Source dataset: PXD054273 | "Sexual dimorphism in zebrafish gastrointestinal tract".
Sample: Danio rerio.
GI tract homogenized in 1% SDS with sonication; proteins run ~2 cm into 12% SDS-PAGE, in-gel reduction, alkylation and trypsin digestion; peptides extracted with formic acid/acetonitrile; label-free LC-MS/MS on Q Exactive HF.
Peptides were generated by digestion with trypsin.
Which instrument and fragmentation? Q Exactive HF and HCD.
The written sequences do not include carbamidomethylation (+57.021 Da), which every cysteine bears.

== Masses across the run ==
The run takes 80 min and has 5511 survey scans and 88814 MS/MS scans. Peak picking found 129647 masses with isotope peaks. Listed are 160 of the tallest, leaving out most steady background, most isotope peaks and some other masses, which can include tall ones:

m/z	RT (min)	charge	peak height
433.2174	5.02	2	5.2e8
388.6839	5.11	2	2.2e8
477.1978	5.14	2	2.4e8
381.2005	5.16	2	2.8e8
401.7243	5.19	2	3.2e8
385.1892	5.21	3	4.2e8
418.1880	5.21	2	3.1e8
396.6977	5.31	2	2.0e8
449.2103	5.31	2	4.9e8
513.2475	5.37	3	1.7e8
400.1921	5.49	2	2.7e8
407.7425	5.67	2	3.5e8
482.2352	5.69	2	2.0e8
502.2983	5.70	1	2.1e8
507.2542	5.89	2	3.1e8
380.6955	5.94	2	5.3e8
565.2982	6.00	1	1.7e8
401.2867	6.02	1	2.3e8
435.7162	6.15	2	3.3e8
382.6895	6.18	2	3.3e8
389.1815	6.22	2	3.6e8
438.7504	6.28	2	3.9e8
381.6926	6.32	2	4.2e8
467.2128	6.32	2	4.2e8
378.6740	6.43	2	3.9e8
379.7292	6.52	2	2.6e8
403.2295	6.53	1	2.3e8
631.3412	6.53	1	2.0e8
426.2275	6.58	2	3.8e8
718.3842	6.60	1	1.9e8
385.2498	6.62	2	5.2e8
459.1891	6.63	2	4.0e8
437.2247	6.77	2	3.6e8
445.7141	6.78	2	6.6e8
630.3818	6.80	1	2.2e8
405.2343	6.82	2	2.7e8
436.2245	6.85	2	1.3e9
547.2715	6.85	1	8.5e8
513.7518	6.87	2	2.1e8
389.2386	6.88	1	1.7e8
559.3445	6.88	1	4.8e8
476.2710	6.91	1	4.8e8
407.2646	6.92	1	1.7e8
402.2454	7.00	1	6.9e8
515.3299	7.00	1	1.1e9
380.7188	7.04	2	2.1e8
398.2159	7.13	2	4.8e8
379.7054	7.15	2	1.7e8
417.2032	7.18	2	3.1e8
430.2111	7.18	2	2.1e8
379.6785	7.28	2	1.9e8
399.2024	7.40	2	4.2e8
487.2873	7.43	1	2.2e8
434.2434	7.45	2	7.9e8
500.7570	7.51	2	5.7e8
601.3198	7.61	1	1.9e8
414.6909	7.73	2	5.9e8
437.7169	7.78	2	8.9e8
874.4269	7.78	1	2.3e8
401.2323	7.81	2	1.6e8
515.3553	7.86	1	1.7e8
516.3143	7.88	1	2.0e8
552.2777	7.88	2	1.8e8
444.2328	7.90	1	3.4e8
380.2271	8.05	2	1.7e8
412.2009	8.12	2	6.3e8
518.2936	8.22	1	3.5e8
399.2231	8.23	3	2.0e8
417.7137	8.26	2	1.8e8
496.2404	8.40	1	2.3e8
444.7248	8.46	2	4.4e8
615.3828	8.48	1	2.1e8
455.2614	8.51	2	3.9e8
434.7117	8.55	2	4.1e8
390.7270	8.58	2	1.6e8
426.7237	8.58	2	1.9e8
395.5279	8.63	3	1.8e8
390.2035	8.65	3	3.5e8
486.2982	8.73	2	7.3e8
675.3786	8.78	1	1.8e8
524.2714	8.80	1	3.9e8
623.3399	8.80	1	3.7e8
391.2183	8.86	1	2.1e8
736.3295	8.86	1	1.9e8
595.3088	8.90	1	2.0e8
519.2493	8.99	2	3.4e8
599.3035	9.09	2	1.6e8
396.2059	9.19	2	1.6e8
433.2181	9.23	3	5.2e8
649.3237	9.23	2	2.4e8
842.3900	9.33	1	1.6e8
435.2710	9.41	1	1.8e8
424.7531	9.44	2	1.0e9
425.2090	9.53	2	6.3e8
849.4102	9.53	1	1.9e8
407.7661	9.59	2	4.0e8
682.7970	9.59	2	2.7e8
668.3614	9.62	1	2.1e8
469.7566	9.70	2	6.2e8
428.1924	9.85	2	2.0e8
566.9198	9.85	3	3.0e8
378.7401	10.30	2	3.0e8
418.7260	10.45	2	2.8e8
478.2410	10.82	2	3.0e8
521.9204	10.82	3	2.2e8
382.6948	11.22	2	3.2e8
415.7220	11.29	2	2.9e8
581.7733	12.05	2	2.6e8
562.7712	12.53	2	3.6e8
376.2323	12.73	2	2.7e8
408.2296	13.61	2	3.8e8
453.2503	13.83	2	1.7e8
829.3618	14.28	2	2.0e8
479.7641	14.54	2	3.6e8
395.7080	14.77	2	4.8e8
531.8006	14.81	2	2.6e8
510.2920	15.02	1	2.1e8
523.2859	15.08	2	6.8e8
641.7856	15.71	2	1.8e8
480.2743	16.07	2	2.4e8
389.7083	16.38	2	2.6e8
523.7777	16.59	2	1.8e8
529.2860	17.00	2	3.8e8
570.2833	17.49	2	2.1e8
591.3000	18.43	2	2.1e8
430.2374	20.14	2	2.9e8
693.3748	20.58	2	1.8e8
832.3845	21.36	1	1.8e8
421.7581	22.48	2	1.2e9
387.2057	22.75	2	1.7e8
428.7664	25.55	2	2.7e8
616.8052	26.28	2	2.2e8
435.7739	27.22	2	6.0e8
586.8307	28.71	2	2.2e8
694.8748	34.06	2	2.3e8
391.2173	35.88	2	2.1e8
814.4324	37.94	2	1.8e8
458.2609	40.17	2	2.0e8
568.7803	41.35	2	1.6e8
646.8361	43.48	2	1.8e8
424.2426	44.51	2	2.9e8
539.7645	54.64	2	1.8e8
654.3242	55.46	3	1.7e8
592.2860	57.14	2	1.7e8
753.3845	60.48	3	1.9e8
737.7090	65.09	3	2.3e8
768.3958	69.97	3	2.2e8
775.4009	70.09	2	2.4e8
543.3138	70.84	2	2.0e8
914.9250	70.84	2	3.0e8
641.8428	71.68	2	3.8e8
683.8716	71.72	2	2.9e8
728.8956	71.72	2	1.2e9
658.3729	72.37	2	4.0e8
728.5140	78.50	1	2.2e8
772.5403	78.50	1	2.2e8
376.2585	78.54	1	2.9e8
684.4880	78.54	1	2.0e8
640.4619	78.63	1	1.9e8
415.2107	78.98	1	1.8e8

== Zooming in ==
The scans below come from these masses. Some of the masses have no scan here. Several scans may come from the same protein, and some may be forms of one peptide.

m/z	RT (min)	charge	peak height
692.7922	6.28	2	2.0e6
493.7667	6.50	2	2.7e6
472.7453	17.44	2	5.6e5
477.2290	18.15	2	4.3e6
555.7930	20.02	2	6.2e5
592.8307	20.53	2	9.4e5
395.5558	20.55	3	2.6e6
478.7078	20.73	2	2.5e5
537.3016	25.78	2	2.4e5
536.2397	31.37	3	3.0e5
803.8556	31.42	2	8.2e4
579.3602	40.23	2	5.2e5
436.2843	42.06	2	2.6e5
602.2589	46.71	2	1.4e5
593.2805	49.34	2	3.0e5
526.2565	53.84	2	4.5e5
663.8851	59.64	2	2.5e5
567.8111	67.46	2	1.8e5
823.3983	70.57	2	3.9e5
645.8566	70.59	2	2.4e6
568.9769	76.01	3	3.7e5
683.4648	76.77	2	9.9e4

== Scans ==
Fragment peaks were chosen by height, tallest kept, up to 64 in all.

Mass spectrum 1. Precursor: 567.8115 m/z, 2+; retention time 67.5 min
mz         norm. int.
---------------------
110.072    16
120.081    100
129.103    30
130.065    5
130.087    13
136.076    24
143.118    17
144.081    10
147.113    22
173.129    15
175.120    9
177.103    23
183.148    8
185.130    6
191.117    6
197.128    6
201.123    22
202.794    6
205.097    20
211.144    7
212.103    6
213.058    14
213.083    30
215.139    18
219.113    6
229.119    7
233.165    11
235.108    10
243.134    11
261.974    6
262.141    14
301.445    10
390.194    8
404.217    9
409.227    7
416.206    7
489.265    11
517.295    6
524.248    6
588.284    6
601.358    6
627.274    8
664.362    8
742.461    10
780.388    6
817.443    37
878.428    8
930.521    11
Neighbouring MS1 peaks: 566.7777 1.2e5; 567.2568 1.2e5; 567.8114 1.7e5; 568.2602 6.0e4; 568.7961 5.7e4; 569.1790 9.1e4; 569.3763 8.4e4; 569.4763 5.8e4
Peaks accounted for:
147.113 y(1)+
262.141 y(2)+
390.194 y(3)+
489.265 y(4)+
817.443 y(7)+
409.227 y(7)++
930.521 y(8)+
205.097 b(2)+
129.103 y(1)-H2O+
130.087 y(1)-NH3+
177.103 a(2)+
173.129 int. LS-CO
201.123 int. LS
120.081 imm. F
Best hit: GFLSQLVQDK 99%

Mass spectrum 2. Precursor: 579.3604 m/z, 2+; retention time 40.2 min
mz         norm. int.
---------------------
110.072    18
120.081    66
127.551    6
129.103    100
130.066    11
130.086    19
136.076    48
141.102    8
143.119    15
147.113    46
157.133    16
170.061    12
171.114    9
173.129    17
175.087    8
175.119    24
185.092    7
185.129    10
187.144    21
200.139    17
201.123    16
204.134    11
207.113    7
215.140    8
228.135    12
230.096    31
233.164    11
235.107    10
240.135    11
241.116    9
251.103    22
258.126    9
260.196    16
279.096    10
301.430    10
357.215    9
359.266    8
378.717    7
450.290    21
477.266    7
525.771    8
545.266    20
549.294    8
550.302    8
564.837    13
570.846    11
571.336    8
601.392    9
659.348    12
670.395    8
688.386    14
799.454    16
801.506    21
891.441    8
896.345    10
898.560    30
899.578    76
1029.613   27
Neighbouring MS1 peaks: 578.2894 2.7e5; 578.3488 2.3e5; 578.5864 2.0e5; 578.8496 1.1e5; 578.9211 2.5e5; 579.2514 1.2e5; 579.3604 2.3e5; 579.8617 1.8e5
Peaks accounted for:
147.113 y(1)+
260.196 y(2)+
359.266 y(3)+
601.392 y(5)+
801.506 y(7)+
1029.613 y(9)+
357.215 b(3)+
799.454 b(7)+
129.103 y(1)-H2O+
130.086 y(1)-NH3+
240.135 b(2)-H2O+
241.116 b(2)-NH3+
570.846 parent-NH3++
Best hit: KEVTVLEVIK 99%

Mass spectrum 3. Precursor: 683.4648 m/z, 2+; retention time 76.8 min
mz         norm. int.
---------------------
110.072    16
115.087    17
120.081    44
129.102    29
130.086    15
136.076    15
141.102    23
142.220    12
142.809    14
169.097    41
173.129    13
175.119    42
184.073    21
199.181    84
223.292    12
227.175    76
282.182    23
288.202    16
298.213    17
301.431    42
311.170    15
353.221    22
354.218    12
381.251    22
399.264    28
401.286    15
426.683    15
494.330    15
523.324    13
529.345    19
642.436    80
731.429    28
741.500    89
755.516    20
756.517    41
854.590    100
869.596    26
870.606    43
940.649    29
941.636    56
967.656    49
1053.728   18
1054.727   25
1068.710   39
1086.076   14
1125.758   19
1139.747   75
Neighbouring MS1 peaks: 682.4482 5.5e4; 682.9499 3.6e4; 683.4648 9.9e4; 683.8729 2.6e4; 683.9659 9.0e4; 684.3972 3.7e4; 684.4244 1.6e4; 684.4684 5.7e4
Peaks accounted for:
175.119 y(1)+
288.202 y(2)+
401.286 y(3)+
529.345 y(4)+
642.436 y(5)+
741.500 y(6)+
854.590 y(7)+
967.656 y(8)+
1068.710 y(9)+
1139.747 y(10)+
227.175 b(2)+
298.213 b(3)+
399.264 b(4)+
381.251 b(4)-H2O+
494.330 b(5)-H2O+
199.181 a(2)+
Best hit: LLATLLVLQLIR 99%

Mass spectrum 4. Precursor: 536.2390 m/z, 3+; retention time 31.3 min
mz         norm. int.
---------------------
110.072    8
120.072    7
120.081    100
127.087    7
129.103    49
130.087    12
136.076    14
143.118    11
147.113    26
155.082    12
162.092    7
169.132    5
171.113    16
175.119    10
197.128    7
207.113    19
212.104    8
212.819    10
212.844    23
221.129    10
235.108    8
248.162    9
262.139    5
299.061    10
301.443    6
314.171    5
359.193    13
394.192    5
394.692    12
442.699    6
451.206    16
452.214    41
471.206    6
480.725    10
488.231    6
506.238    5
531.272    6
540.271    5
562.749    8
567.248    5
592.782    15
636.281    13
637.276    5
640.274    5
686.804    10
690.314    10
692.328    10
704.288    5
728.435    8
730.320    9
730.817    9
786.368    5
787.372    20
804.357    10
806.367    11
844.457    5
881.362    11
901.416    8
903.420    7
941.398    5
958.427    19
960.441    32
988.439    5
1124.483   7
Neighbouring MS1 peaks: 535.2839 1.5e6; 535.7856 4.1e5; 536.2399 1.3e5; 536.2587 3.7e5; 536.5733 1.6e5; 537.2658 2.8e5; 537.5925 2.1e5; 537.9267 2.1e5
Peaks accounted for:
147.113 y(1)+
262.139 y(2)+
881.362 y(7)+
1124.483 y(9)+
562.749 y(9)++
636.281 y(10)++
686.804 y(11)++
730.320 y(12)++
235.108 b(2)+
129.103 y(1)-H2O+
130.087 y(1)-NH3+
207.113 a(2)+
120.081 imm. F
730.817 y(12)++ isotope
Best hit: FSTFDKDQDNFDK 99%

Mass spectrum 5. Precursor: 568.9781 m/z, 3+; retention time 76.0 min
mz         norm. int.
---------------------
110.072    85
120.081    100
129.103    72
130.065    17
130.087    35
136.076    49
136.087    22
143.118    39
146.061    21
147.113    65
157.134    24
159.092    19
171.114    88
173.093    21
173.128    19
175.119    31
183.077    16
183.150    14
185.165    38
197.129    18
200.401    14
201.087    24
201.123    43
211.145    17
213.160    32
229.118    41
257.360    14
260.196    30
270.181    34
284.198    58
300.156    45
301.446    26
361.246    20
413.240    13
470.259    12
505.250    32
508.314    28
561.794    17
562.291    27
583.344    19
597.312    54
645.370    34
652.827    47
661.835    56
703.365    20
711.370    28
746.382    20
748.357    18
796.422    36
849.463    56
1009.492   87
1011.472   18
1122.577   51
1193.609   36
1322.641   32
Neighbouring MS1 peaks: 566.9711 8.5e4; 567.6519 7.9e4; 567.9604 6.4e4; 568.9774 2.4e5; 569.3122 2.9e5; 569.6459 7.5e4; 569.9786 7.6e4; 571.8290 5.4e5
Peaks accounted for:
147.113 y(1)+
260.196 y(2)+
361.246 y(3)+
508.314 y(4)+
645.370 y(5)+
849.463 y(7)+
1009.492 y(8)+
505.250 y(8)++
1122.577 y(9)+
561.794 y(9)++
1193.609 y(10)+
597.312 y(10)++
1322.641 y(11)+
661.835 y(11)++
711.370 y(12)++
796.422 y(14)++
171.114 b(2)+
284.198 b(3)+
583.344 b(6)+
129.103 y(1)-H2O+
130.087 y(1)-NH3+
652.827 y(11)-H2O++
143.118 a(2)+
173.093 int. EA-CO
183.077 int. EA-H2O
185.165 int. LV-CO
201.087 int. EA
201.123 int. VE-CO
213.160 int. LV
229.118 int. VE
270.181 int. GLV
300.156 int. VEA
413.240 int. LVEA
110.072 imm. H
120.081 imm. F
Best hit: IGLVEALCGFHFTLK 99%

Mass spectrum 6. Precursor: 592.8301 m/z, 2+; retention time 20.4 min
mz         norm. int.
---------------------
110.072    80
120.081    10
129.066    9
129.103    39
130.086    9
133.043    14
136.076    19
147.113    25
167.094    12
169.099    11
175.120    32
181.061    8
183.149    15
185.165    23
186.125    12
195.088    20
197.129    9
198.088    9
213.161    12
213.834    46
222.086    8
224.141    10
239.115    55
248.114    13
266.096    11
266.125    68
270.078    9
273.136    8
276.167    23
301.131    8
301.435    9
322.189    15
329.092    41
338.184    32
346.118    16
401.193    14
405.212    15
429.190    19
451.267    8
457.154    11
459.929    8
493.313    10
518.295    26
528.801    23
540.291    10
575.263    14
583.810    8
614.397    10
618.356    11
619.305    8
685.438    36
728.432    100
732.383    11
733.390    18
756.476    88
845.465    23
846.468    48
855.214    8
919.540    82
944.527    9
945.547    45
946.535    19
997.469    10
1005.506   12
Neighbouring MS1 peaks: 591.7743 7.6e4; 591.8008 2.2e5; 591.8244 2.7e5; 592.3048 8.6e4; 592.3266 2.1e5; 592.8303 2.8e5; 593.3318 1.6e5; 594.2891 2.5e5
Peaks accounted for:
175.120 y(1)+
614.397 y(5)+
685.438 y(6)+
756.476 y(7)+
919.540 y(8)+
528.801 y(9)++
129.066 b(2)+
266.125 b(3)+
429.190 b(4)+
248.114 b(3)-H2O+
401.193 a(4)+
110.072 imm. H
136.076 imm. Y
Best hit: AGHYAANVIIR 99%

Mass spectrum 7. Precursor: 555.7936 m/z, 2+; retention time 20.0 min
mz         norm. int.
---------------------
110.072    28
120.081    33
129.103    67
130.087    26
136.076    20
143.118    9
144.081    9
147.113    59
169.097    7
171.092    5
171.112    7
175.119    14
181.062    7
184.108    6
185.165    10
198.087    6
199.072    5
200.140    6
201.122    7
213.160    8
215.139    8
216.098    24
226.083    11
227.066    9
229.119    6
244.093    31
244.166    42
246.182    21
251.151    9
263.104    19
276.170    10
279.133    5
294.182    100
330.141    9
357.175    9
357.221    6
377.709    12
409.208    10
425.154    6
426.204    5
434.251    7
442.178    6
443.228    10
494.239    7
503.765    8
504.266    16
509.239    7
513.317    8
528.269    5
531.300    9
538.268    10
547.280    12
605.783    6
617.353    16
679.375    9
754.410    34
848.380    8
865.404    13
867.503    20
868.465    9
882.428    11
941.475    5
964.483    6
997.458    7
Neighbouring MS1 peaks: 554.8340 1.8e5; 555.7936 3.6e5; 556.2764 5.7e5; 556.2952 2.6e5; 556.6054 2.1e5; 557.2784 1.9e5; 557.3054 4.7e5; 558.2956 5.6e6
Peaks accounted for:
147.113 y(1)+
504.266 y(4)+
617.353 y(5)+
754.410 y(6)+
377.709 y(6)++
867.503 y(7)+
434.251 y(7)++
244.093 b(2)+
357.175 b(3)+
494.239 b(4)+
964.483 b(8)+
129.103 y(1)-H2O+
130.087 y(1)-NH3+
226.083 b(2)-H2O+
227.066 b(2)-NH3+
216.098 a(2)+
547.280 parent-NH3++
110.072 imm. H
Best hit: QDIHLEVEK 50% / QIDHLEEVK 20%

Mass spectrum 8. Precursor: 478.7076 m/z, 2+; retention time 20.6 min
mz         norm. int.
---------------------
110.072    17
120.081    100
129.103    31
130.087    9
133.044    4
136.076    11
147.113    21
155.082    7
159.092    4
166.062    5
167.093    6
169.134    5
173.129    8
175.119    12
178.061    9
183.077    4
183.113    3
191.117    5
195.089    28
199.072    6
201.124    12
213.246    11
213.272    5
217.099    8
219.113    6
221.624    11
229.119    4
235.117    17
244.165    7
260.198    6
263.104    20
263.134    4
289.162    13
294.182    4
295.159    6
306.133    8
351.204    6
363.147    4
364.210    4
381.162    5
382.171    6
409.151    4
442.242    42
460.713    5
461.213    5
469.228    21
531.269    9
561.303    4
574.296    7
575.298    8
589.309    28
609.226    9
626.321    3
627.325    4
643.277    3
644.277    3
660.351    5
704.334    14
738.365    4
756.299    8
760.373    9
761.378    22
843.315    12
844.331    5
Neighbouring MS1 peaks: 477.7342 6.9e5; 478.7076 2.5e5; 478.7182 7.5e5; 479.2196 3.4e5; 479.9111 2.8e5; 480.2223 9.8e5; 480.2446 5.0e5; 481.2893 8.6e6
Peaks accounted for:
175.119 y(1)+
609.226 y(5)+
756.299 y(6)+
843.315 y(7)+
201.124 b(2)+
183.113 b(2)-H2O+
173.129 a(2)+
120.081 imm. F
133.044 imm. C(cam)
Best hit: ISFGCCGR 95%

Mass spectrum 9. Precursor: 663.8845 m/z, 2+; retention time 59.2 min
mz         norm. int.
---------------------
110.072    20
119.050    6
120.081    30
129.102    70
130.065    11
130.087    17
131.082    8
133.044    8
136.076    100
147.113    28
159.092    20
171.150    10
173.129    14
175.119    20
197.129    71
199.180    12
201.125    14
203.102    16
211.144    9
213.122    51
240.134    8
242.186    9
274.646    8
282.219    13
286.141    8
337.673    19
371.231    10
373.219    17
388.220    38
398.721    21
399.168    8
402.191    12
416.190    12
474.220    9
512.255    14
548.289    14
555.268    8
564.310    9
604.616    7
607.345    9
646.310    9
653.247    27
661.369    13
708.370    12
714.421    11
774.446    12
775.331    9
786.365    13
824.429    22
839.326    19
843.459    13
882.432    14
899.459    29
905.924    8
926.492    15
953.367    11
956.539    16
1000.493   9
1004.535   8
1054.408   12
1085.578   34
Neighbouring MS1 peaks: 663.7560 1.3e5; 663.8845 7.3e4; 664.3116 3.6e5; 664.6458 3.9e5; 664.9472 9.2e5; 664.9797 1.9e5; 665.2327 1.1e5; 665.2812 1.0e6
Peaks accounted for:
175.119 y(1)+
373.219 y(3)+
714.421 y(6)+
843.459 y(7)+
956.539 y(8)+
1085.578 y(9)+
607.345 y(10)++
242.186 b(2)+
371.231 b(3)+
824.429 b(7)-NH3+
Best hit: LKELEDLLPTR 90%

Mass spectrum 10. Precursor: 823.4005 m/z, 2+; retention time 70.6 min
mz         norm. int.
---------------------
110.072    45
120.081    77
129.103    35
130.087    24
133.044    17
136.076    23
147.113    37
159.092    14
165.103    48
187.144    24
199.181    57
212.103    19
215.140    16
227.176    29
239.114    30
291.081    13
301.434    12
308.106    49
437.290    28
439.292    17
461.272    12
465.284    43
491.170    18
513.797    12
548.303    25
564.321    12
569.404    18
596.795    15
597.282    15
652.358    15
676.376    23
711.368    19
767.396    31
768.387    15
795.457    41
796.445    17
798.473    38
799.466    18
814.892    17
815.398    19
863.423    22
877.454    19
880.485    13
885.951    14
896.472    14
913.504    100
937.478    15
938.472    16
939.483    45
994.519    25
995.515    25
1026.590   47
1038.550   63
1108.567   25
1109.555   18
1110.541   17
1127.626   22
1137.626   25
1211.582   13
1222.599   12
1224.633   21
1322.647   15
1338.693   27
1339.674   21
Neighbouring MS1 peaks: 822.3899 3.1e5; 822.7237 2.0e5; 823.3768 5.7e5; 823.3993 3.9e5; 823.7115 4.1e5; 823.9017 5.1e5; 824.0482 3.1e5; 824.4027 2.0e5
Peaks accounted for:
147.113 y(1)+
461.272 y(4)+
548.303 y(5)+
711.368 y(6)+
939.483 y(8)+
1038.550 y(9)+
1137.626 y(10)+
1338.693 y(12)+
308.106 b(2)+
129.103 y(1)-H2O+
130.087 y(1)-NH3+
491.170 b(4)-H2O+
814.892 parent-NH3++
120.081 imm. F
133.044 imm. C(cam)
136.076 imm. Y
815.398 parent-NH3++ isotope
Best hit: FCNSVVDLYSNLSK 99%

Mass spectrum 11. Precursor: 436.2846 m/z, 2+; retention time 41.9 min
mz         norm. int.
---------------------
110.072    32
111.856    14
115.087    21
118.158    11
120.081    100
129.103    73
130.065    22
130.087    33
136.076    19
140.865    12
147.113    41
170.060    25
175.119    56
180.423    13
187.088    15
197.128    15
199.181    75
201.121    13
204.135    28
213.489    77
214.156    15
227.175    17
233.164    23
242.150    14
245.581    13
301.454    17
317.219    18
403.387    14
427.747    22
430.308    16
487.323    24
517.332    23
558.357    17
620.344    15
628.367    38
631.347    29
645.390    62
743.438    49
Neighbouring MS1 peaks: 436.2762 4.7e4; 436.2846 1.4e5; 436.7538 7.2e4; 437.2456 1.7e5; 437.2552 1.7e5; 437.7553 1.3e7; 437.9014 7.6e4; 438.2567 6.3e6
Peaks accounted for:
147.113 y(1)+
317.219 y(3)+
430.308 y(4)+
517.332 y(5)+
645.390 y(6)+
227.175 b(2)+
129.103 y(1)-H2O+
130.087 y(1)-NH3+
628.367 y(6)-NH3+
199.181 a(2)+
Best hit: LLQSLGLK 90%

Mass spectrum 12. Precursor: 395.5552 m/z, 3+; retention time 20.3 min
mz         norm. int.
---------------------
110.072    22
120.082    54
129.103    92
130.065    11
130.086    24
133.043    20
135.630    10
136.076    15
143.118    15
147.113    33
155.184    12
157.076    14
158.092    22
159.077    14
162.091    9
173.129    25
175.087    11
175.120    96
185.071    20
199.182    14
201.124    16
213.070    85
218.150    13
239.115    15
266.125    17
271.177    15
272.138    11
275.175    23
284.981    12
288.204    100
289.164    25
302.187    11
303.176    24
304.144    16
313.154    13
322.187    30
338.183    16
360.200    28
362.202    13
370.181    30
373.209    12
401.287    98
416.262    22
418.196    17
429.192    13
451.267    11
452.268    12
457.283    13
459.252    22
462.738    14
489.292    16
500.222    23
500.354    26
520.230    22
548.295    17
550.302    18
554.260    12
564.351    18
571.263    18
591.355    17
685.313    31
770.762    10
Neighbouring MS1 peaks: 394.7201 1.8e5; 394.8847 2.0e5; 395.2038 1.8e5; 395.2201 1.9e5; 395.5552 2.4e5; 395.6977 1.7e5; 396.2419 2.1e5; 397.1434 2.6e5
The same neutral mass as scan 6, in a different charge state and at about the same time. Shared peaks include that scan's b(3)+, b(4)+ and y(1)+.
Peaks accounted for:
175.120 y(1)+
288.204 y(2)+
401.287 y(3)+
500.354 y(4)+
266.125 b(3)+
429.192 b(4)+
500.222 b(5)+
571.263 b(6)+
685.313 b(7)+
158.092 y(1)-NH3+
271.177 y(2)-NH3+
110.072 imm. H
136.076 imm. Y
Best hit: AGHYAANVIIR 99%

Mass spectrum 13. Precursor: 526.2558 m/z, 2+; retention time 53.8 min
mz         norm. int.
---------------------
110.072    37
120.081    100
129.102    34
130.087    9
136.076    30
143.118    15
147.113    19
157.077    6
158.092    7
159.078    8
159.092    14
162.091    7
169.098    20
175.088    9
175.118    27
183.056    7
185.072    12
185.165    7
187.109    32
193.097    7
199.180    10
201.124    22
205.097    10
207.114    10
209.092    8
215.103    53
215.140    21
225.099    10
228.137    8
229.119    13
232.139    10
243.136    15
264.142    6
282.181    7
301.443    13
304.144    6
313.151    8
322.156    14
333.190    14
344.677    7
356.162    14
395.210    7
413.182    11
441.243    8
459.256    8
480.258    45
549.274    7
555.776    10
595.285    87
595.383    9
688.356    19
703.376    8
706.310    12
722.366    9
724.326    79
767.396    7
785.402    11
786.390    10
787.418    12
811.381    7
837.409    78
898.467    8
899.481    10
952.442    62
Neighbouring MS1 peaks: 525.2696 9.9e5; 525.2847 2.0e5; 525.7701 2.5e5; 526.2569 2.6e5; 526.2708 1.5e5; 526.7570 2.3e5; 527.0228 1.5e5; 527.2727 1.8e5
Peaks accounted for:
175.118 y(1)+
232.139 y(2)+
333.190 y(3)+
480.258 y(4)+
595.285 y(5)+
724.326 y(6)+
837.409 y(7)+
952.442 y(8)+
215.103 b(2)+
158.092 y(1)-NH3+
706.310 y(6)-H2O+
187.109 a(2)+
159.078 int. TG
201.124 int. DL-CO
215.140 int. LE-CO
229.119 int. DL
243.136 int. LE
120.081 imm. F
Best hit: VDLEDFTGR 99%

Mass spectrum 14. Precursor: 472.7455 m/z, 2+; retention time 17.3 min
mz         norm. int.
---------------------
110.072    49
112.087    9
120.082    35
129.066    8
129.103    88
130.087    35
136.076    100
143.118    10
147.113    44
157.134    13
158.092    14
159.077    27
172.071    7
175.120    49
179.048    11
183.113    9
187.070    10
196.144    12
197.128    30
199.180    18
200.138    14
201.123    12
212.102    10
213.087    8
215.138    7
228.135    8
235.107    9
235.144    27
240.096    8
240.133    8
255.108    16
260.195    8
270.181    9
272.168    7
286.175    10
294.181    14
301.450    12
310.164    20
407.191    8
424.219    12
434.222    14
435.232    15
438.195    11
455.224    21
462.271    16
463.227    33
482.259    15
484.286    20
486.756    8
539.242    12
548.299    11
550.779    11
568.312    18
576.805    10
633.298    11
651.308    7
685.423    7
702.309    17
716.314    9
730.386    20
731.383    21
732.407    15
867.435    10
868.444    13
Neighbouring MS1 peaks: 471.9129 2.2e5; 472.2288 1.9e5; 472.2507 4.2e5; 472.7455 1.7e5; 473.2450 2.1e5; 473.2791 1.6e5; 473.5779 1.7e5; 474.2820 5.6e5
Peaks accounted for:
147.113 y(1)+
294.181 y(2)+
482.259 y(4)+
310.164 y(5)++
732.407 y(6)+
213.087 b(2)+
463.227 b(4)+
651.308 b(6)+
129.103 y(1)-H2O+
130.087 y(1)-NH3+
633.298 b(6)-H2O+
435.232 a(4)+
110.072 imm. H
120.082 imm. F
Best hit: [Gln->pyro-Glu]-QTIHSTFK 99%

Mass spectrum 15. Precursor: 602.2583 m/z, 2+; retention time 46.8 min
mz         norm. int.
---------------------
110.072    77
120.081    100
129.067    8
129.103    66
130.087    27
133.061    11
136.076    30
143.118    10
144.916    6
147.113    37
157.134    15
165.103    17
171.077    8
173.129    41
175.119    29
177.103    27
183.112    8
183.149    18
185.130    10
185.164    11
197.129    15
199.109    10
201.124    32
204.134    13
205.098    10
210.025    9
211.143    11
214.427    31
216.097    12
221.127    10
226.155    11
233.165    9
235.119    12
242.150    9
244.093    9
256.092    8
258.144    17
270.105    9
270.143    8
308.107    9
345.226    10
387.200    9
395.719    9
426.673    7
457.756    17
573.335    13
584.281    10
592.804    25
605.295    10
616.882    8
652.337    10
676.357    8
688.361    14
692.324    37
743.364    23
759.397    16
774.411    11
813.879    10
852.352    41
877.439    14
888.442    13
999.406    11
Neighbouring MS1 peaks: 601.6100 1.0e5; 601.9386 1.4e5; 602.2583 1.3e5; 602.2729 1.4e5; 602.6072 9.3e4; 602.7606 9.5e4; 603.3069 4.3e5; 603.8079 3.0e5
Peaks accounted for:
175.119 y(1)+
605.295 y(5)+
692.324 y(6)+
852.352 y(7)+
426.673 y(7)++
999.406 y(8)+
205.098 b(2)+
177.103 a(2)+
120.081 imm. F
Best hit: GFFCSDDSIR 80%

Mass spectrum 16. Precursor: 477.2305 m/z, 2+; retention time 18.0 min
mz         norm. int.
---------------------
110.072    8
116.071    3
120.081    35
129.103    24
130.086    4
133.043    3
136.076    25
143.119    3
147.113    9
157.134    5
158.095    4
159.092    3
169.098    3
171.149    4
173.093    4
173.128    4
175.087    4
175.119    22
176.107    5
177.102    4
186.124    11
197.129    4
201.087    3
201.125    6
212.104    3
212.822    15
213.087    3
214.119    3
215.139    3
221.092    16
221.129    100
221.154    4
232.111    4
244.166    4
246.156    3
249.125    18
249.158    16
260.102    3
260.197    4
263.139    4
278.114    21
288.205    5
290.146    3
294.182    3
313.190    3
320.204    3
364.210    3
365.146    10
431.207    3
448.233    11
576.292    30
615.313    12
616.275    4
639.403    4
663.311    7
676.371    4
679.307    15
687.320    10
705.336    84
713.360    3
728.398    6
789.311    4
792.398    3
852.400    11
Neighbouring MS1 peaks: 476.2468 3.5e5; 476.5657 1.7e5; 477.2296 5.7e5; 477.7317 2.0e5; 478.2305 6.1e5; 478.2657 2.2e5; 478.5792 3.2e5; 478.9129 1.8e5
Peaks accounted for:
175.119 y(1)+
288.205 y(2)+
448.233 y(3)+
576.292 y(4)+
705.336 y(5)+
852.400 y(6)+
249.125 b(2)+
158.095 y(1)-NH3+
431.207 y(3)-NH3+
687.320 y(5)-H2O+
221.129 a(2)+
120.081 imm. F
133.043 imm. C(cam)
Best hit: TFEQCIR 98%

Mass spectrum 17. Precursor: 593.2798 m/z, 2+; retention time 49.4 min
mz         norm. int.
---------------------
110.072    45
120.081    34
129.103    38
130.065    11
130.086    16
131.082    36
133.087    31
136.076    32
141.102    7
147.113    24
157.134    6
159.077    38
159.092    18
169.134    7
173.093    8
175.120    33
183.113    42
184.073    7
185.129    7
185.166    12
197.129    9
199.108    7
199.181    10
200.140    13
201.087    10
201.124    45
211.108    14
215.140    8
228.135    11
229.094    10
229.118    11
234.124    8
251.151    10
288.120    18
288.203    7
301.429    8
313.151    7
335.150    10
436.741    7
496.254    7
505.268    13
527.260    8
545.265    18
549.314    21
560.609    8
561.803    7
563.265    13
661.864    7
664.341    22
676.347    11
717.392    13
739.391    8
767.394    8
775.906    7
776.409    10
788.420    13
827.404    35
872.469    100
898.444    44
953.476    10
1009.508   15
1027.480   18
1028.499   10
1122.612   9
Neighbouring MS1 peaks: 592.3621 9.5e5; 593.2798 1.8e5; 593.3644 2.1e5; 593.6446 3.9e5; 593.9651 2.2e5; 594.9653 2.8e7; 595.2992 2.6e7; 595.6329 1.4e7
Peaks accounted for:
175.120 y(1)+
288.203 y(2)+
549.314 y(4)+
664.341 y(5)+
827.404 y(6)+
898.444 y(7)+
1027.480 y(8)+
159.077 b(2)+
288.120 b(3)+
131.082 a(2)+
120.081 imm. F
136.076 imm. Y
Best hit: SAEAYDNFLR 99%

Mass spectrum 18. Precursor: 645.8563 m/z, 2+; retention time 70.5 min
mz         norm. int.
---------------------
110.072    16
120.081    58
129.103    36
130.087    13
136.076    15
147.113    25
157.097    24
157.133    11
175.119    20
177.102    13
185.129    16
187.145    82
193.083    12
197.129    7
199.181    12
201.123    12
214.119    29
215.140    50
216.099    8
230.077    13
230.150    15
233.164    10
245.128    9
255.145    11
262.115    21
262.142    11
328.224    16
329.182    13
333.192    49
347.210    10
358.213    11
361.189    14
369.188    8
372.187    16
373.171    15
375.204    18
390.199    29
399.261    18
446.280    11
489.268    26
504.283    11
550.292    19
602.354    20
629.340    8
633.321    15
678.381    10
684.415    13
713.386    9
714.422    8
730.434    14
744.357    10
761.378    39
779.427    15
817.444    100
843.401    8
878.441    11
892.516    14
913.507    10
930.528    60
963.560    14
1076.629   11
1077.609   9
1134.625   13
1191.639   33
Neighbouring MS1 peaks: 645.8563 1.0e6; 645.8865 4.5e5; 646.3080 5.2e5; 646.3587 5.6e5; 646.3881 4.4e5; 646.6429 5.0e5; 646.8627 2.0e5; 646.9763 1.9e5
Relative to scan 1, the neutral mass is about 156.09 Da heavier. Shared peaks include that scan's y(1)+, y(2)+, y(3)+, y(4)+, y(7)+ and y(8)+. Moved by the same mass: scan 1's b(2)+ to 361.189 (b(4)+ here).
Peaks accounted for:
147.113 y(1)+
262.142 y(2)+
390.199 y(3)+
489.268 y(4)+
602.354 y(5)+
817.444 y(7)+
930.528 y(8)+
1134.625 y(10)+
1191.639 y(11)+
157.097 b(2)+
214.119 b(3)+
361.189 b(4)+
130.087 y(1)-NH3+
372.187 y(3)-H2O+
373.171 y(3)-NH3+
713.386 y(6)-NH3+
913.507 y(8)-NH3+
129.103 a(2)+
333.192 a(4)+
201.123 int. LS
216.099 int. SQ
329.182 int. LSQ
375.204 int. GGFL
120.081 imm. F
Best hit: VGGFLSQLVQDK 99%

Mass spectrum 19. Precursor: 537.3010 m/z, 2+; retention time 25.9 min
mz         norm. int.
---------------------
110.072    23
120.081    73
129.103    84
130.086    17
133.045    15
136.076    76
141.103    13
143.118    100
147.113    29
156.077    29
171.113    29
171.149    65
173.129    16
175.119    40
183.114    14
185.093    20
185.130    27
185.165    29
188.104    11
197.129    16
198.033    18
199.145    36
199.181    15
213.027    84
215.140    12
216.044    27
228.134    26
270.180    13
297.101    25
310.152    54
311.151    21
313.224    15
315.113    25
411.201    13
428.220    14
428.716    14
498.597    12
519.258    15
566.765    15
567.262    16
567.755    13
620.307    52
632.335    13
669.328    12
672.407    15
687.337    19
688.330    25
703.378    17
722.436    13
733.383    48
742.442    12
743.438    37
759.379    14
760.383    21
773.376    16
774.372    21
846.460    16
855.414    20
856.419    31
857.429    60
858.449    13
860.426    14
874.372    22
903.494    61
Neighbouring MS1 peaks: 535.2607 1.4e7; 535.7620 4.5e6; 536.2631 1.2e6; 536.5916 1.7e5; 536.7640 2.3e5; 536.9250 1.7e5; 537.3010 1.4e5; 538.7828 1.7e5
Peaks accounted for:
175.119 y(1)+
519.258 y(4)+
620.307 y(5)+
733.383 y(6)+
846.460 y(7)+
903.494 y(8)+
171.113 b(2)+
228.134 b(3)+
143.118 a(2)+
270.180 int. VGL
Best hit: AVGLLTESQR 90%

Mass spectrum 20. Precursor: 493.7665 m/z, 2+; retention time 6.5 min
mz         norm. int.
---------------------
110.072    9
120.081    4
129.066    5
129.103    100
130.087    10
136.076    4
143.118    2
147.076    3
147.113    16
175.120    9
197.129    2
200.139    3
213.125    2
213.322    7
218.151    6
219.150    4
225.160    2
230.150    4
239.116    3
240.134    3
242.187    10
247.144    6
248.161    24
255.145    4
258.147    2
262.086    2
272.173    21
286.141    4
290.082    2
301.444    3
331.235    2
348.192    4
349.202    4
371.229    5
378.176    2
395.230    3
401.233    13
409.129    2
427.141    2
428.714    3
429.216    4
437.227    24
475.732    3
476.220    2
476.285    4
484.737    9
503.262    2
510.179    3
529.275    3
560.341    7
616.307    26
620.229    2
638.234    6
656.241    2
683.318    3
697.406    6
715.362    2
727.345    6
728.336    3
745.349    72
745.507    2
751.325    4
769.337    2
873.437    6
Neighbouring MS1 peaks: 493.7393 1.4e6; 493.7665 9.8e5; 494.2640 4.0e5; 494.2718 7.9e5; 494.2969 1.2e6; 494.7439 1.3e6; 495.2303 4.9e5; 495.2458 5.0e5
Peaks accounted for:
175.120 y(1)+
272.173 y(2)+
529.275 y(4)+
616.307 y(5)+
745.349 y(6)+
873.437 y(7)+
437.227 y(7)++
242.187 b(2)+
371.229 b(3)+
715.362 b(6)+
255.145 y(2)-NH3+
727.345 y(6)-H2O+
428.714 y(7)-NH3++
225.160 b(2)-NH3+
Best hit: LKESQEPR 99%

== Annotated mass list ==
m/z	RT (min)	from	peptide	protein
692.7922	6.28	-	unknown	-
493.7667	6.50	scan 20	LKESQEPR	parp4
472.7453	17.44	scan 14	[Gln->pyro-Glu]-QTIHSTFK	abcd3a
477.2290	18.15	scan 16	TFEQCIR	adka
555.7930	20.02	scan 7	QDIHLEVEK (uncertain)	-
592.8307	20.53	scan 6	AGHYAANVIIR	adka
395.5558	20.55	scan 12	AGHYAANVIIR	adka
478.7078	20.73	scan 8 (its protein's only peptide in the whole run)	ISFGCCGR	sppl3 (rests on one peptide)
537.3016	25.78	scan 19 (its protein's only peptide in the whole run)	AVGLLTESQR	pex10 (rests on one peptide)
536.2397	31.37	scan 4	FSTFDKDQDNFDK	mfap4.13
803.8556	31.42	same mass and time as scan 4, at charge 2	FSTFDKDQDNFDK	mfap4.13
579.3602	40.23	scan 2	KEVTVLEVIK	mvp
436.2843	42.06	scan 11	LLQSLGLK	mvp
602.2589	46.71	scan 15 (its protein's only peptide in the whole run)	GFFCSDDSIR (uncertain)	plpp1b, if the peptide is right (rests on one peptide)
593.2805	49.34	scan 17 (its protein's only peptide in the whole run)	SAEAYDNFLR	sin3aa (rests on one peptide)
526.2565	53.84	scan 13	VDLEDFTGR	mfap4.13
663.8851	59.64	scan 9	LKELEDLLPTR	dnaja2a
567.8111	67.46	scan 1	GFLSQLVQDK	adka
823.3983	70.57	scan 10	FCNSVVDLYSNLSK	abcd3a
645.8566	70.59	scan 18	VGGFLSQLVQDK	adka
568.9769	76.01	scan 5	IGLVEALCGFHFTLK	dnaja2a
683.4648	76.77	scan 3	LLATLLVLQLIR	parp4

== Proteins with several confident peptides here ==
- Scans 1, 6, 12, 16 and 18: 4 peptides of Adenosine kinase (adka, Q6P3J9). These scans cover residues 317-346 of its 359 residues.
- Scans 2 and 11: 2 peptides of Major vault protein (mvp, Q6P3L0). These scans cover residues 159-168 and 825-832 of its 863 residues.
- Scans 3 and 20: 2 peptides of Poly [ADP-ribose] polymerase (parp4, A0A8M6Z886). These scans cover residues 1698-1709 and 1725-1732 of its 1795 residues.
- Scans 4 and 13: 2 peptides of Microfibril-associated glycoprotein 4-like precursor (mfap4.13, F8W539). These scans cover residues 123-131 and 173-185 of its 246 residues.
- Scans 5 and 9: 2 peptides of DnaJ homolog subfamily A member 2 (dnaja2a, Q7ZUP5). These scans cover residues 274-288 and 349-359 of its 412 residues.
- Scans 10 and 14: 2 peptides of ATP-binding cassette sub-family D member 3 (abcd3a, A0A8M9PXC6). These scans cover residues 195-208 and 289-296 of its 656 residues.